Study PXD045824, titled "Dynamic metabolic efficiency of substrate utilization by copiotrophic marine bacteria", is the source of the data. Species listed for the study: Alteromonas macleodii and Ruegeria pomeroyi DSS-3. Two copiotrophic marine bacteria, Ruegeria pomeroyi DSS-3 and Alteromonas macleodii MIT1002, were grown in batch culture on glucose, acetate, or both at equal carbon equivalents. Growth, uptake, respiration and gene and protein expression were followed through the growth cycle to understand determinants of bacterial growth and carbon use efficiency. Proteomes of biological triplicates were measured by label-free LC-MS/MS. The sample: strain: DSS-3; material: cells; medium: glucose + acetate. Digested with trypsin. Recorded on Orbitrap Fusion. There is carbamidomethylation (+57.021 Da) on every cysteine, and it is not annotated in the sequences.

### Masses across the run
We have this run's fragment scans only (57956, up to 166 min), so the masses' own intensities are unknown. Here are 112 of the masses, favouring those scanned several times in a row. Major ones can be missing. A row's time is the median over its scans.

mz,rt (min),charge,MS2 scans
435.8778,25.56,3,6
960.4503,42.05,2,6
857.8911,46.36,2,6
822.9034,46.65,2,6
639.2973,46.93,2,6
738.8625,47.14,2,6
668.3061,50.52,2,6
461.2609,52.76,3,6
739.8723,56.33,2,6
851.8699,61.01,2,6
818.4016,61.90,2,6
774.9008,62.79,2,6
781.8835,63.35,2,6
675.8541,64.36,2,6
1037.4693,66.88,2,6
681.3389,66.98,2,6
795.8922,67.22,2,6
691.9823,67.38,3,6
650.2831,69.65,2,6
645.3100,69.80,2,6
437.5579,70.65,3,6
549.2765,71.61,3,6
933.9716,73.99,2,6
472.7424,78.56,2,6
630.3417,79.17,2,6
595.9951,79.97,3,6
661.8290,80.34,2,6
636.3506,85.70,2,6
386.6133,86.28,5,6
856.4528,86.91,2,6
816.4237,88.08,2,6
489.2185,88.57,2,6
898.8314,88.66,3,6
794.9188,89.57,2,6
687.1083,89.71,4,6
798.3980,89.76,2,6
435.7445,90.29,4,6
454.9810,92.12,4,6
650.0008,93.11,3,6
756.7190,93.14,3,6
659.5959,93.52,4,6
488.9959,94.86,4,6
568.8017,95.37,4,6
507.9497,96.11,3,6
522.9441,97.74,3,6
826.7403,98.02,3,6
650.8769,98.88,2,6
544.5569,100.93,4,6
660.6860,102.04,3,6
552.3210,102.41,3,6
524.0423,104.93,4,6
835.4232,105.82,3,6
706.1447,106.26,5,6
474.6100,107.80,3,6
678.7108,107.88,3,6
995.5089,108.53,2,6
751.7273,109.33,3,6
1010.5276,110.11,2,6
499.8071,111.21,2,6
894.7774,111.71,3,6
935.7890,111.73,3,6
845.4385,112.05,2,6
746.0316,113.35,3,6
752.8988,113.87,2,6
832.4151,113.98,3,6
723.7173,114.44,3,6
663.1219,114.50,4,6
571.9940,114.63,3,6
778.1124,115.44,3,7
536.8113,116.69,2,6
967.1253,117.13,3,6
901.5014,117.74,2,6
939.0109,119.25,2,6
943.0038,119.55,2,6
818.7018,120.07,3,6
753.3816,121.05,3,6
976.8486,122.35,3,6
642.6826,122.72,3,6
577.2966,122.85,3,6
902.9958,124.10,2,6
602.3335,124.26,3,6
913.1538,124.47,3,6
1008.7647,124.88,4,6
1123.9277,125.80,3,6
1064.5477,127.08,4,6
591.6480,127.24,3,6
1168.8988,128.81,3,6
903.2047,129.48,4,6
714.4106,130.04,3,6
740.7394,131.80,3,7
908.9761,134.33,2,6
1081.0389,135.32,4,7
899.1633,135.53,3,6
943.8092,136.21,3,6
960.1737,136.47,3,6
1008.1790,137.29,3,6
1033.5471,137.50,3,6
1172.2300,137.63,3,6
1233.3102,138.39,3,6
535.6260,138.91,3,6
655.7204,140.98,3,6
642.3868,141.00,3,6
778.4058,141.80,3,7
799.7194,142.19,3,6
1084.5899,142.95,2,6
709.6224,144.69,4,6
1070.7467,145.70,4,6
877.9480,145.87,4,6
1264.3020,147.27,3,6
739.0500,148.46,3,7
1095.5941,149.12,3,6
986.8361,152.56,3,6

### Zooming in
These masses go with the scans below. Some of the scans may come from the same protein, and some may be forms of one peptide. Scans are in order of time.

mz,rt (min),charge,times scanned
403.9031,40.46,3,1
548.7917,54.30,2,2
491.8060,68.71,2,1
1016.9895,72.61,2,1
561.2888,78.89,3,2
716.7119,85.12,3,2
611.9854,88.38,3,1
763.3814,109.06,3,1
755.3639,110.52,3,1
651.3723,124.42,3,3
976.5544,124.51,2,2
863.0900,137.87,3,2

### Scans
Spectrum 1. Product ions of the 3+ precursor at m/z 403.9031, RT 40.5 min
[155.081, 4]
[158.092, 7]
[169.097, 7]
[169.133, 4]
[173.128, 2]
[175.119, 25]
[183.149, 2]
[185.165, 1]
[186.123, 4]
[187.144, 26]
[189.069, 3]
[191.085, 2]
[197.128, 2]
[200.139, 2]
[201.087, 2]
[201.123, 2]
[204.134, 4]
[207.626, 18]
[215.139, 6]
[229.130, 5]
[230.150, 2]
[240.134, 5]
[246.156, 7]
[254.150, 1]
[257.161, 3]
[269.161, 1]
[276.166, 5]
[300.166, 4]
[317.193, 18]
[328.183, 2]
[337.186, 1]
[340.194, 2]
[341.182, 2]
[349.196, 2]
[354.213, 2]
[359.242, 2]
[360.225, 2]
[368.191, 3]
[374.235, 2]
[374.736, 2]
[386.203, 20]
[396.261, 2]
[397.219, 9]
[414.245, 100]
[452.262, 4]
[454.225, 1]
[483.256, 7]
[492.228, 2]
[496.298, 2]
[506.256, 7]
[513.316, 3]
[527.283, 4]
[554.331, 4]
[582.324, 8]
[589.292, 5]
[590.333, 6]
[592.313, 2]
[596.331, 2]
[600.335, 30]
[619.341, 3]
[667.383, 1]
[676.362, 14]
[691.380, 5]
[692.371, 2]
Ranking: {"TIKAEGPVPAAR": "99%"}
Source protein: Aspartate racemase (SPOA0062, Q5LLG5)
Marked peaks: 414.245 [y4], 600.335 [b6], 187.144 [a2], 175.119 [y1], 386.203 [KAEG internal], 317.193 [y3], 207.626 [y4++], 397.219 [y4-NH3], 582.324 [b6-H2O], 169.097 [PA internal], 246.156 [y2], 158.092 [y1-NH3], 215.139 [b2], 229.130 [y2-NH3], 240.134 [PAA internal], 300.166 [y3-NH3], 155.081 [GP internal], 257.161 [y5++], 513.316 [y5], 349.196 [b7++], 200.139 [KA internal], 340.194 [b7-H2O++], 396.261 [b4-H2O], 197.128 [b2-H2O], 201.087 [AE internal], 667.383 [y7], 254.150 [GPV internal]

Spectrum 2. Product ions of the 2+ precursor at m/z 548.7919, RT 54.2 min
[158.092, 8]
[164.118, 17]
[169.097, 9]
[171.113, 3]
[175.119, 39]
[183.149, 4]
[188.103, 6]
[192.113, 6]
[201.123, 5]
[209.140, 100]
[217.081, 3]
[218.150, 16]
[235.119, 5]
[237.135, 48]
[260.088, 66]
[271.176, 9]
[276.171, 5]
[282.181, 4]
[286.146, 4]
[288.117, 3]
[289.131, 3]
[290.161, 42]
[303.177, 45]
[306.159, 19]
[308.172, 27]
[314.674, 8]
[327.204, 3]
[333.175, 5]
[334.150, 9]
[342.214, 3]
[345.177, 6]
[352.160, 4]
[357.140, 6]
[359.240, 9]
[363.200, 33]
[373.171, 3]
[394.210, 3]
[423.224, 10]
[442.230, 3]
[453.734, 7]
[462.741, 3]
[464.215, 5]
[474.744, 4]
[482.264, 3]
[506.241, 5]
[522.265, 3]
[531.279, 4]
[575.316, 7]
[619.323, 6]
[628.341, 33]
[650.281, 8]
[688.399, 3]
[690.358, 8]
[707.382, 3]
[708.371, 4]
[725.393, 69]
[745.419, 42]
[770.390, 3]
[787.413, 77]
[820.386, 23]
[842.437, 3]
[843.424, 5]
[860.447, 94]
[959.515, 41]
Ranking: {"HVDGLSEALR": "99%"}
Source protein: Pseudouridine synthase (rluC, Q5LW27)
Marked peaks: 209.140 [a2], 860.447 [y8], 237.135 [b2], 745.419 [y7], 959.515 [y9], 175.119 [y1], 359.240 [y3], 271.176 [y2-NH3], 334.150 [b3-H2O], 158.092 [y1-NH3], 575.316 [y5], 201.123 [LS internal], 843.424 [y8-NH3], 352.160 [b3], 842.437 [y8-H2O], 217.081 [SE internal], 288.117 [SEA internal], 688.399 [y6], 342.214 [y3-NH3], 522.265 [b5], 373.171 [DGLS internal]
Another precursor seems to contribute: GLHPAIAEMR, 2+, precursor 547.79. Ions: 171.113 [b2], 306.159 [y2], 308.172 [b3], 506.241 [y4], 619.323 [y5], 690.358 [y6], 787.413 [y7]

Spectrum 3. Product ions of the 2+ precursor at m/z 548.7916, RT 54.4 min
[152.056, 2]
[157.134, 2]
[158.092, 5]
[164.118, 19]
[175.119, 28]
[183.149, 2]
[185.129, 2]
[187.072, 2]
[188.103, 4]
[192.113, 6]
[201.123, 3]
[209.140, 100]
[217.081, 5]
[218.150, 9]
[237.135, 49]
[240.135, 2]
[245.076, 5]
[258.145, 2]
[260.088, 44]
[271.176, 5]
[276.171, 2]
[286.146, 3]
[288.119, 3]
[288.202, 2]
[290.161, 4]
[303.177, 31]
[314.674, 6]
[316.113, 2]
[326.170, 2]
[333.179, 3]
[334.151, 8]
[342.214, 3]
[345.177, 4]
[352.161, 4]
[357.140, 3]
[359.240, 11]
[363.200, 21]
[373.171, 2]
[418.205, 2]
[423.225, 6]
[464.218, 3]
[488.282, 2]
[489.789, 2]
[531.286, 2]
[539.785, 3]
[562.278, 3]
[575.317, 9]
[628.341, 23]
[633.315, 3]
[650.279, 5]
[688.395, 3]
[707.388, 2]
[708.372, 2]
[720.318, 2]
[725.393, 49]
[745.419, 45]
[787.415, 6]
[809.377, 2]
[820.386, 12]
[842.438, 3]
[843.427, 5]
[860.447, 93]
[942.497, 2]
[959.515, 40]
Same precursor as scan 2 and at about the same time. Recurring here: scan 2's b3, y1, y3, y5, y6, y7, y8 and y9.
Ranking: {"HVDGLSEALR": "99%"}
Source protein: Pseudouridine synthase (rluC, Q5LW27)
Marked peaks: 209.140 [a2], 860.447 [y8], 237.135 [b2], 745.419 [y7], 959.515 [y9], 175.119 [y1], 359.240 [y3], 575.317 [y5], 334.151 [b3-H2O], 217.081 [SE internal], 158.092 [y1-NH3], 843.427 [y8-NH3], 271.176 [y2-NH3], 352.161 [b3], 342.214 [y3-NH3], 201.123 [LS internal], 288.119 [SEA internal], 842.438 [y8-H2O], 688.395 [y6], 539.785 [prec-H2O++], 809.377 [b8], 288.202 [y2], 488.282 [y4], 185.129 [AL internal], 157.134 [AL-CO internal], 240.135 [GLS-H2O internal], 258.145 [GLS internal]
Another precursor seems to contribute: SGDLPPIDQR, 2+, precursor 549.28. Ions: 260.088 [b3], 303.177 [y2], 373.171 [b4], 418.205 [y3], 531.286 [y4], 628.341 [y5], 725.393 [y6]

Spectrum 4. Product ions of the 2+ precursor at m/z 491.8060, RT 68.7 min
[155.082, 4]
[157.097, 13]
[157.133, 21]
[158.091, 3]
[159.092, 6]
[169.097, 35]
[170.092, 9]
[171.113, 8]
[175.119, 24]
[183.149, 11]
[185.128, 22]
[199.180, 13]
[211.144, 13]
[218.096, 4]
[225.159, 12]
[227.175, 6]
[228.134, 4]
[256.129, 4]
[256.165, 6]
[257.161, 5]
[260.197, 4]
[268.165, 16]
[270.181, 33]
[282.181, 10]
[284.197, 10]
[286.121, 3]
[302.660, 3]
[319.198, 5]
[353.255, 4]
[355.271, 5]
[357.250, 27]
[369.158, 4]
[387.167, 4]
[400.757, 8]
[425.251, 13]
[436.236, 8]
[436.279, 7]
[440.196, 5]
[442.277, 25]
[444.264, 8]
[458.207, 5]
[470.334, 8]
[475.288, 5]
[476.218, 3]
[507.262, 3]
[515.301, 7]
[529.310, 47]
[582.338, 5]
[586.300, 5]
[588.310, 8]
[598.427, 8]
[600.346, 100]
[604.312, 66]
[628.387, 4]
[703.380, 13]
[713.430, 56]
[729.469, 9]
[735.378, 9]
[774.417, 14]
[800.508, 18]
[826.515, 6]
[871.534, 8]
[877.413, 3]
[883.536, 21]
Ranking: {"VGLLASPAVR": "99%"}
Source protein: Aspartate racemase (SPOA0062, Q5LLG5)
Marked peaks: 600.346 [y6], 713.430 [y7], 529.310 [y5], 169.097 [PA internal], 270.181 [b3], 442.277 [y4], 175.119 [y1], 185.128 [LA internal], 157.133 [LA-CO internal], 883.536 [y9], 268.165 [PAV internal], 157.097 [b2], 199.180 [LL-CO internal], 425.251 [y4-NH3], 284.197 [GLL internal], 171.113 [GL internal], 227.175 [LL internal], 826.515 [y8], 582.338 [y6-H2O], 257.161 [y2-NH3], 256.129 [ASP internal], 158.091 [y1-NH3]
Another precursor seems to contribute: LPAVPGMTAK, 2+, precursor 492.78. Ions: 211.144 [b2], 282.181 [b3], 319.198 [y3], 507.262 [y5], 604.312 [y6], 703.380 [y7], 774.417 [y8]

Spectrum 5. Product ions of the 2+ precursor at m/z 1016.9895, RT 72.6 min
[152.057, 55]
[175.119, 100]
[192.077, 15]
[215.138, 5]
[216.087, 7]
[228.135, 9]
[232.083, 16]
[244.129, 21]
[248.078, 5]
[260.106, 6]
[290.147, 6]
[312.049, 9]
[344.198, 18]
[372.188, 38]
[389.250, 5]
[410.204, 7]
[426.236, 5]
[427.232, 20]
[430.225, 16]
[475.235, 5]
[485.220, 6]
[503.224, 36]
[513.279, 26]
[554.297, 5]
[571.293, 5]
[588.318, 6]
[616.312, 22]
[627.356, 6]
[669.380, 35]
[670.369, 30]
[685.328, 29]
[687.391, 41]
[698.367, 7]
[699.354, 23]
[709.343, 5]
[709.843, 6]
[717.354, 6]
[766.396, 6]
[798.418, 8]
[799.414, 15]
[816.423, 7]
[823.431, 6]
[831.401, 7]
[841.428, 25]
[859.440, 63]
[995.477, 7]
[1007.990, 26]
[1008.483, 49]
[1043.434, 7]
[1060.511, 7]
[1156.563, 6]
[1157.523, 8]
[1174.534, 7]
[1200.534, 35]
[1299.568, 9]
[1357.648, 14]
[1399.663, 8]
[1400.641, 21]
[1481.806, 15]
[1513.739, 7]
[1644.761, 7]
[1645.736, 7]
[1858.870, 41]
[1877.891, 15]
Ranking: {"SGVQMITVGEGDGDQRLDR": "99%"}
Source protein: Pseudouridine synthase (rluC, Q5LW27)
Marked peaks: 175.119 [y1], 859.440 [y7], 1008.483 [prec-NH3++], 687.391 [y5], 1858.870 [b18], 372.188 [b4], 503.224 [b5], 1200.534 [y11-NH3], 669.380 [y5-H2O], 670.369 [y5-NH3], 513.279 [DQRL internal], 1007.990 [prec-H2O++], 841.428 [y7-H2O], 699.354 [b7-H2O], 616.312 [b6], 244.129 [b3], 1400.641 [y13-NH3], 799.414 [b8-NH3], 228.135 [VQ internal], 1157.523 [b12-NH3], 798.418 [b8-H2O], 1399.663 [y13-H2O], 1644.761 [y15-NH3], 816.423 [b8], 831.401 [y15++], 1513.739 [y14-NH3], 1174.534 [b12], 588.318 [a6], 485.220 [b5-H2O], 717.354 [b7], 290.147 [y2], 709.843 [y13++ 13C], 260.106 [QM internal], 475.235 [a5], 709.343 [y13++], 215.138 [IT internal]

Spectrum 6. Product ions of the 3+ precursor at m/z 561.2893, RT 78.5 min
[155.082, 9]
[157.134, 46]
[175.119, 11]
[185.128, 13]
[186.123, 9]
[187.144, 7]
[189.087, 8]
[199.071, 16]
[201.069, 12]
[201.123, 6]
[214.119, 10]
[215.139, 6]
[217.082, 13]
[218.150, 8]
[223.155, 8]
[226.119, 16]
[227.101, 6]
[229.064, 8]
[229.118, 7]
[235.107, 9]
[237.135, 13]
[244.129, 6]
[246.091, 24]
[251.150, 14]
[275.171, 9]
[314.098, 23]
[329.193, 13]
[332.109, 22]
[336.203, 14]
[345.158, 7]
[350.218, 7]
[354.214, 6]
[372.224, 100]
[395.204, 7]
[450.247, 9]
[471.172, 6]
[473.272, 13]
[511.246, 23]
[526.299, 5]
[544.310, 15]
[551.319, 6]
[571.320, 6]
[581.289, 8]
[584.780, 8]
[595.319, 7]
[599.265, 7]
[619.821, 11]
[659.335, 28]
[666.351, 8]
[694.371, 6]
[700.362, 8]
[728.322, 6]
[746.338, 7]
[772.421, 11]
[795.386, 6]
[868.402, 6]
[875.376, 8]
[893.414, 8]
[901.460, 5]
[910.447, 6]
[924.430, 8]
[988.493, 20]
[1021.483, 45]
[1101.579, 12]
Ranking: {"MNVVHLSELDATPGAK": "99%"}
Source protein: Pseudouridine synthase (rluC, Q5LW27)
Marked peaks: 372.224 [y4], 659.335 [y7], 246.091 [b2], 988.493 [y10], 226.119 [PGA internal], 544.310 [y6], 336.203 [VVH internal], 473.272 [y5], 1101.579 [y11], 619.821 [y12++], 772.421 [y8], 275.171 [y3], 450.247 [NVVH internal], 229.064 [b2-NH3], 893.414 [b8-NH3], 218.150 [y2], 581.289 [b5], 345.158 [b3], 350.218 [VHL internal], 354.214 [y4-H2O], 201.123 [y2-NH3], 910.447 [b8], 694.371 [b6], 901.460 [y9], 526.299 [y6-H2O]
Another precursor seems to contribute: TLGHLGCEIEIEPGR, 3+, precursor 560.95. Ions: 175.119 [y1], 215.139 [b2], 329.193 [y3], 571.320 [y5], 700.362 [y6], 868.402 [b8]

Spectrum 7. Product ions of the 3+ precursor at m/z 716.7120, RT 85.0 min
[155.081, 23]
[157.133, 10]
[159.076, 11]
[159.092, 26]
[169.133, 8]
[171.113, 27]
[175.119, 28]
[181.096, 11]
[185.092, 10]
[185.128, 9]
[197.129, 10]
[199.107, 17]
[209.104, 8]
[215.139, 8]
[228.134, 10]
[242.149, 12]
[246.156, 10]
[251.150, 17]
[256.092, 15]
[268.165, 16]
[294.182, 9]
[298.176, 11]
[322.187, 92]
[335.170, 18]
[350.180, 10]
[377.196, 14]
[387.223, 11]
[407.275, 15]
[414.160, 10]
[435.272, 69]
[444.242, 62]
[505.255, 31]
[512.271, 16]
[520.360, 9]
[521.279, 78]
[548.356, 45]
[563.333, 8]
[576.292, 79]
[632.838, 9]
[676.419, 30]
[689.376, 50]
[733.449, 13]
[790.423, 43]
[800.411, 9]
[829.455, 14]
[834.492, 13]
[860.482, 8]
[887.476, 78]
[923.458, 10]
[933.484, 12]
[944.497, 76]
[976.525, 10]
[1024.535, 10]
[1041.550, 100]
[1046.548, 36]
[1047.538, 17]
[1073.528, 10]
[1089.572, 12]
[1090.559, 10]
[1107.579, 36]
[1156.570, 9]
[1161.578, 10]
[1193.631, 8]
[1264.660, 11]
Ranking: {"IAHLIQGTGTDPGPTLAQMAR": "99%"}
Source protein: Aspartate racemase (SPOA0062, Q5LLG5)
Marked peaks: 1041.550 [y10], 322.187 [b3], 576.292 [y5], 887.476 [y8], 521.279 [y10++], 944.497 [y9], 435.272 [b4], 444.242 [y8++], 689.376 [y6], 548.356 [b5], 790.423 [y7], 1107.579 [b11], 505.255 [y4], 676.419 [b6], 175.119 [y1], 171.113 [PT-CO internal], 155.081 [PG internal], 199.107 [PT internal], 251.150 [HL internal], 512.271 [y10-H2O++], 407.275 [a4], 377.196 [y3], 1089.572 [b11-H2O], 242.149 [IQ internal], 159.076 [GT internal], 181.096 [PT-H2O internal], 157.133 [a2], 246.156 [y2], 197.129 [TL-H2O internal], 1090.559 [b11-NH3], 185.128 [b2], 520.360 [a5], 1156.570 [y11], 215.139 [TL internal], 209.104 [AH internal]

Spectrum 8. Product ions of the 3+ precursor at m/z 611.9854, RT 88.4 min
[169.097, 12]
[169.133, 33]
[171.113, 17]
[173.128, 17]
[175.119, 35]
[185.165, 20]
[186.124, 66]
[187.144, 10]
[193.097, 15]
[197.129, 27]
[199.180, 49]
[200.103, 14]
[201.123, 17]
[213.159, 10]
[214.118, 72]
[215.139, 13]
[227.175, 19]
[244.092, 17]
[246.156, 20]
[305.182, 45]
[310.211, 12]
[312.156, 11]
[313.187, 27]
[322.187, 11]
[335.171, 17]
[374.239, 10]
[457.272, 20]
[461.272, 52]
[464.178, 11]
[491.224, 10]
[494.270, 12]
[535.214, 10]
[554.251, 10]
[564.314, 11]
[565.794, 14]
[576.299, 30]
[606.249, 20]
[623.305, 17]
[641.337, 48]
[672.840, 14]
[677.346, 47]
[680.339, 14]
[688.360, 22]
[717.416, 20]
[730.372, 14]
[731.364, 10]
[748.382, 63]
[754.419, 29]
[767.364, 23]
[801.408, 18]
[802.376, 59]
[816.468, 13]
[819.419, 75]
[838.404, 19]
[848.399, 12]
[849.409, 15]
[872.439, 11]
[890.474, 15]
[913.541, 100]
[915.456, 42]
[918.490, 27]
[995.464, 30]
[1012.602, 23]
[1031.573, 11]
Ranking: no peptide assigned

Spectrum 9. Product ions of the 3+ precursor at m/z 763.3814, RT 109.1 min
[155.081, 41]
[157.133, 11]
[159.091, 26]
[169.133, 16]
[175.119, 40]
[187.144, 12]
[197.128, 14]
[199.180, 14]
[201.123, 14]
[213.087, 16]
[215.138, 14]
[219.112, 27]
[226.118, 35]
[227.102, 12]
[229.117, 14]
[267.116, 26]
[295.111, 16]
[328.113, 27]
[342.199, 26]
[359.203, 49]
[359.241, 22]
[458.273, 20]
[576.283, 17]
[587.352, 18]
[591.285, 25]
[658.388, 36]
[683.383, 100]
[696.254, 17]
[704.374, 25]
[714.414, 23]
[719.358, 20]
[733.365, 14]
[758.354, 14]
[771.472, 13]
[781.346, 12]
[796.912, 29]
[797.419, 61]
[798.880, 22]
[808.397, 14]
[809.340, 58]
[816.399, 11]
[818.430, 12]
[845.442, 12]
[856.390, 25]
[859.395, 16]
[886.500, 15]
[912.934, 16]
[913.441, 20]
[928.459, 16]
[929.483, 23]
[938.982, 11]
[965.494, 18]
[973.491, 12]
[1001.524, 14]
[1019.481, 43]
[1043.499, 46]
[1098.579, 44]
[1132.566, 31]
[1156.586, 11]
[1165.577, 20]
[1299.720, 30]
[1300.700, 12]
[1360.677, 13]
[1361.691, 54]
Ranking: {"AADDADHLPLLIDMNPQVPSR": "99%"}
Source protein: Aspartate racemase (SPOA0062, Q5LLG5)
Marked peaks: 683.383 [y6], 797.419 [y7], 809.340 [b8], 359.203 [y3], 1043.499 [y9], 1019.481 [b10], 175.119 [y1], 1132.566 [b11], 342.199 [y6++], 458.273 [y4], 696.254 [b7], 928.459 [y8], 1360.677 [b13], 781.346 [a8], 1156.586 [y10]
Another precursor seems to contribute: GPAPENLHIPVAEFVDENTIK, 3+, precursor 764.06. Ions: 155.081 [b2], 226.118 [b3], 719.358 [y6], 816.399 [b8], 818.430 [y7], 929.483 [b9], 965.494 [y8], 1165.577 [y10], 1361.691 [y12]

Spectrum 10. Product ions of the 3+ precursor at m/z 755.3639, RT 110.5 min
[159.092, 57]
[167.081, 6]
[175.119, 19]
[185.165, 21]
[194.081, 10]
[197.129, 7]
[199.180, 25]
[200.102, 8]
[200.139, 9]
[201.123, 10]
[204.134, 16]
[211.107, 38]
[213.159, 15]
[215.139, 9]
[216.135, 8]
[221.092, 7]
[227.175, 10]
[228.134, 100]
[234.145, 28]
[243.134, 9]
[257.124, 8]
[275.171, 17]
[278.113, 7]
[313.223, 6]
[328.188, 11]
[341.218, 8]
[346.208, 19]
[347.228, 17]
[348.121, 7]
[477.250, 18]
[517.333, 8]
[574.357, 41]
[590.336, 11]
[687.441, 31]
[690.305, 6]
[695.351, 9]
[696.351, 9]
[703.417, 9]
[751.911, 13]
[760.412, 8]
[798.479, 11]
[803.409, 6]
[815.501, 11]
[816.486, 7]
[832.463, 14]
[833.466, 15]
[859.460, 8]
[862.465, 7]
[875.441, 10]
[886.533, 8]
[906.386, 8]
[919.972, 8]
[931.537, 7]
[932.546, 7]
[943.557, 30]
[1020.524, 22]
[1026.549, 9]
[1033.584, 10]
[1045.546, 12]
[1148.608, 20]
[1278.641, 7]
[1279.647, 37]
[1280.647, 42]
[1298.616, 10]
Ranking: {"YGGSGQENLGDGWGAQLGGIISK": "90%"}
Source protein: Pseudouridine synthase (rluC, Q5LW27)
Marked peaks: 228.134 [LGG internal], 159.092 [immonium W], 574.357 [y6], 687.441 [y7], 943.557 [y10], 234.145 [y2], 347.228 [y3], 815.501 [y8], 798.479 [y8-NH3], 257.124 [GAQ internal], 886.533 [y9], 517.333 [y5], 341.218 [LGGI internal], 906.386 [b9], 216.135 [y2-H2O], 278.113 [b3], 221.092 [b2]

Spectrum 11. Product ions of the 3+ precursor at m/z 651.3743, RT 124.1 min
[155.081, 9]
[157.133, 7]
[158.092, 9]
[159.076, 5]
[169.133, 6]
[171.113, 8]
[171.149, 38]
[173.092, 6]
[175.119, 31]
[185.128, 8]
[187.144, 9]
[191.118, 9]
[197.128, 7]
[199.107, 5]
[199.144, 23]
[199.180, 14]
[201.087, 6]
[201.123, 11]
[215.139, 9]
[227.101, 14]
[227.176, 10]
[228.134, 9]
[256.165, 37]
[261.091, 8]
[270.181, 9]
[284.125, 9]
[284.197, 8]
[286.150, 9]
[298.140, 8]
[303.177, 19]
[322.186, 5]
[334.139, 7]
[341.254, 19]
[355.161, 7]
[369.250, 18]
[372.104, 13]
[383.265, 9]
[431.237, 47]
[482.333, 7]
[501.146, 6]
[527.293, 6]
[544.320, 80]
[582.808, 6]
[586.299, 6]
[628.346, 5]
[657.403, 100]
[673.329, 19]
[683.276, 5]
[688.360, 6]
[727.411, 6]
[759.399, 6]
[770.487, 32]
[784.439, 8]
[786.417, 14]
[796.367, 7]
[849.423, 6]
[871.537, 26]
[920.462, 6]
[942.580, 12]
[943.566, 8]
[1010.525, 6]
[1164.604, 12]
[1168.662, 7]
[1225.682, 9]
Ranking: {"VVGILGGMGPEATILLQQR": "99%"}
Source protein: Aspartate racemase (SPOA0062, Q5LLG5)
Marked peaks: 657.403 [y5], 544.320 [y4], 431.237 [y3], 171.149 [a2], 256.165 [b3], 770.487 [y6], 175.119 [y1], 871.537 [y7], 199.144 [b2], 303.177 [y2], 341.254 [a4], 369.250 [b4], 227.101 [PE internal], 199.180 [IL-CO internal], 1164.604 [b13-H2O], 942.580 [y8], 227.176 [IL internal], 383.265 [VGIL internal], 286.150 [y2-NH3], 187.144 [TI-CO internal], 155.081 [GP internal], 284.125 [GPE internal], 228.134 [LGG internal], 270.181 [VGI internal], 215.139 [TI internal], 1225.682 [y11], 158.092 [y1-NH3], 298.140 [PEA internal], 784.439 [b9], 171.113 [GI internal], 284.197 [GIL internal], 482.333 [b5], 355.161 [GPEA internal], 1168.662 [y10], 197.128 [TI-H2O internal], 727.411 [b8], 1010.525 [b11], 527.293 [y4-NH3], 201.087 [EA internal], 173.092 [AT internal], 199.107 [PE-CO internal]

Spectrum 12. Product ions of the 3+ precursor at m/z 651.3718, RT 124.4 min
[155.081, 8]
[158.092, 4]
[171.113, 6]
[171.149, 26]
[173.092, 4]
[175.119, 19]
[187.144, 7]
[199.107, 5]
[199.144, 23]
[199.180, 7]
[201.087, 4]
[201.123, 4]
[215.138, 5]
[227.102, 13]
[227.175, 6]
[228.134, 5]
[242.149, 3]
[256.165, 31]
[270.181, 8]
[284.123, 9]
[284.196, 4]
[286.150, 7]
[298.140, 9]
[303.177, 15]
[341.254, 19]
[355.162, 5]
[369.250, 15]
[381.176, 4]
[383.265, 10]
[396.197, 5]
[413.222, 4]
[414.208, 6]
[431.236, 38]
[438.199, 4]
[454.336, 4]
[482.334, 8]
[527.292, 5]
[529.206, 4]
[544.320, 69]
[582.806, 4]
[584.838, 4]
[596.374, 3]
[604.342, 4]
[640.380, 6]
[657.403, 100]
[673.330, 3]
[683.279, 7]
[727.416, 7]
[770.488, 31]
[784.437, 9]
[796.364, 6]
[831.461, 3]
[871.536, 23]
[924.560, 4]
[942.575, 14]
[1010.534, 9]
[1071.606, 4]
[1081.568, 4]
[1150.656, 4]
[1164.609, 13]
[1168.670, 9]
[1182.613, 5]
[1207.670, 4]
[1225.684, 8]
The same precursor as scan 11 and at about the same time. The peaks in common include that scan's y3, y4, y5, y6, y7, y8, y10 and y11.
Ranking: {"VVGILGGMGPEATILLQQR": "99%"}
Source protein: Aspartate racemase (SPOA0062, Q5LLG5)
Marked peaks: 657.403 [y5], 544.320 [y4], 431.236 [y3], 770.488 [y6], 256.165 [b3], 171.149 [a2], 871.536 [y7], 199.144 [b2], 341.254 [a4], 175.119 [y1], 303.177 [y2], 369.250 [b4], 942.575 [y8], 1164.609 [b13-H2O], 227.102 [PE internal], 383.265 [VGIL internal], 784.437 [b9], 1010.534 [b11], 1168.670 [y10], 298.140 [PEA internal], 284.123 [GPE internal], 482.334 [b5], 1225.684 [y11], 155.081 [GP internal], 270.181 [VGI internal], 727.416 [b8], 187.144 [TI-CO internal], 199.180 [IL-CO internal], 286.150 [y2-NH3], 227.175 [IL internal], 171.113 [GI internal], 640.380 [y5-NH3], 414.208 [y3-NH3], 527.292 [y4-NH3], 199.107 [PE-CO internal], 1182.613 [b13], 228.134 [LGG internal], 215.138 [TI internal], 355.162 [GPEA internal], 284.196 [GIL internal], 413.222 [y3-H2O], 584.838 [y10++], 454.336 [a5], 1081.568 [b12], 158.092 [y1-NH3], 201.087 [EA internal], 1207.670 [y11-H2O], 604.342 [y11-H2O++], 924.560 [y8-H2O], 1071.606 [y9], 173.092 [AT internal], 1150.656 [y10-H2O], 242.149 [LQ internal], 596.374 [b7]

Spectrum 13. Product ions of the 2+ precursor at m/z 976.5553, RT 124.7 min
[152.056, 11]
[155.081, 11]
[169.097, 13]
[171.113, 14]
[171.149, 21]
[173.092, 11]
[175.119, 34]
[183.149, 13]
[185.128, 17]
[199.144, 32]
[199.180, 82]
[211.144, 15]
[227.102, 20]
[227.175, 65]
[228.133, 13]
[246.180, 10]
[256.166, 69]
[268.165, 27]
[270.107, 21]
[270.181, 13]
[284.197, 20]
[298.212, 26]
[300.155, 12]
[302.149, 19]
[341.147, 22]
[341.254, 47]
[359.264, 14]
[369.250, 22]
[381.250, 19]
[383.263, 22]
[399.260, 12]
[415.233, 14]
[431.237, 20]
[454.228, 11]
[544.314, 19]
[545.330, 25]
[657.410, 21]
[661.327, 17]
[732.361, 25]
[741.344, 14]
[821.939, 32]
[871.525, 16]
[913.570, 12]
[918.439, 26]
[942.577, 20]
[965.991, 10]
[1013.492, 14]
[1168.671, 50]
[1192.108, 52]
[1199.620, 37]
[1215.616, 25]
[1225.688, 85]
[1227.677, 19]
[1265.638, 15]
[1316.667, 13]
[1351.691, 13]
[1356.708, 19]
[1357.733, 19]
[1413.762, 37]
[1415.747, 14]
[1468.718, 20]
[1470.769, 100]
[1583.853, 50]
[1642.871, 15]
The same neutral mass as scan 12, at another charge and at about the same time. Shared peaks include that scan's y1, y3, y4, y5, y7, y8, y10 and y11.
Ranking: {"VVGILGGMGPEATILLQQR": "99%"}
Source protein: Aspartate racemase (SPOA0062, Q5LLG5)
Marked peaks: 1470.769 [y14], 1225.688 [y11], 256.166 [b3], 1583.853 [y15], 1168.671 [y10], 341.254 [a4], 1413.762 [y13], 175.119 [y1], 199.144 [b2], 369.250 [b4], 383.263 [VGIL internal], 171.149 [a2], 657.410 [y5], 942.577 [y8], 284.197 [GIL internal], 431.237 [y3], 544.314 [y4], 1356.708 [y12], 871.525 [y7], 228.133 [LGG internal], 270.181 [VGI internal]
Another precursor seems to contribute: IIATFPENLTADQRQSDDLAALGELVK, 3+, precursor 976.85. Ions: 227.175 [b2], 246.180 [y2], 298.212 [b3], 359.264 [y3], 399.260 [b4], 545.330 [y5], 913.570 [y9], 1642.871 [y15]

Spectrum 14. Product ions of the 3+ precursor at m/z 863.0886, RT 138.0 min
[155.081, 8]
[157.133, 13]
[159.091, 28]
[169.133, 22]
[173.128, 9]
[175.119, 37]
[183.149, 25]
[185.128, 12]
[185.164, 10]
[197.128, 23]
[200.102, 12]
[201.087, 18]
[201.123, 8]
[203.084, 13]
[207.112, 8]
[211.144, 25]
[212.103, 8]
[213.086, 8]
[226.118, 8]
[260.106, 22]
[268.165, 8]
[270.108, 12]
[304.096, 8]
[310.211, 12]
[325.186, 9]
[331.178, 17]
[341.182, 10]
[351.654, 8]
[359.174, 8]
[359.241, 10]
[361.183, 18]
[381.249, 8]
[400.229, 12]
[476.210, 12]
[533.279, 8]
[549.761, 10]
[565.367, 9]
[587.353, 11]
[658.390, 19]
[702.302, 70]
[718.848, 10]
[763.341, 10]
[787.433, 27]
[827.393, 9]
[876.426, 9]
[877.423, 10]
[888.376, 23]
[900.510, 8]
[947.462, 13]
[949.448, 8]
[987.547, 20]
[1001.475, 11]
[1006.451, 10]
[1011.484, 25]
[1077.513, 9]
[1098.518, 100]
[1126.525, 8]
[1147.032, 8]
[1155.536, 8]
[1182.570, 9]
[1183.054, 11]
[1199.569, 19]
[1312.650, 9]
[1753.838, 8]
Ranking: {"MAGVFDAALAEAQLTPLWPEDADR": "99%"}
Source protein: Aspartate racemase (SPOA0062, Q5LLG5)
Marked peaks: 1098.518 [y9], 702.302 [y6], 175.119 [y1], 159.091 [immonium W], 211.144 [PL internal], 183.149 [PL-CO internal], 888.376 [y7], 260.106 [b3], 1199.569 [y10], 201.087 [AE internal], 361.183 [y3], 331.178 [a4], 947.462 [b10], 157.133 [AL-CO internal], 203.084 [b2], 200.102 [AQ internal], 476.210 [y4], 185.128 [AL internal], 1001.475 [y8], 549.761 [y9++], 877.423 [b9 13C], 763.341 [b8], 876.426 [b9], 1312.650 [y11], 359.174 [b4], 351.654 [y6++]

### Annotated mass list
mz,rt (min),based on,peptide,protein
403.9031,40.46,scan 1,TIKAEGPVPAAR,Aspartate racemase (Q5LLG5)
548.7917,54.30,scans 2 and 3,HVDGLSEALR,rluC
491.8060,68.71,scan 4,VGLLASPAVR,Aspartate racemase (Q5LLG5)
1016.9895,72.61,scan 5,SGVQMITVGEGDGDQRLDR,rluC
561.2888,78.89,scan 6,MNVVHLSELDATPGAK,rluC
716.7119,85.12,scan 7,IAHLIQGTGTDPGPTLAQMAR,Aspartate racemase (Q5LLG5)
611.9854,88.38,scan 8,unknown,-
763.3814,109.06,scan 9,AADDADHLPLLIDMNPQVPSR,Aspartate racemase (Q5LLG5)
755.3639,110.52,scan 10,YGGSGQENLGDGWGAQLGGIISK,rluC
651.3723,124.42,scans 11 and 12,VVGILGGMGPEATILLQQR,Aspartate racemase (Q5LLG5)
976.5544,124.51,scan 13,VVGILGGMGPEATILLQQR,Aspartate racemase (Q5LLG5)
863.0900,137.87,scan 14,MAGVFDAALAEAQLTPLWPEDADR,Aspartate racemase (Q5LLG5)

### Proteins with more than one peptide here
- Scans 1, 4, 7, 9, 11, 12, 13 and 14: 6 peptides of Aspartate racemase (SPOA0062, Q5LLG5). These scans cover residues 5-23, 30-71, 124-157 and 164-175 of its 232 residues.
- Scans 2, 3, 5, 6 and 10: 4 peptides of Pseudouridine synthase (rluC, Q5LW27). These scans cover residues 2-20, 120-129, 209-224 and 272-294 of its 347 residues.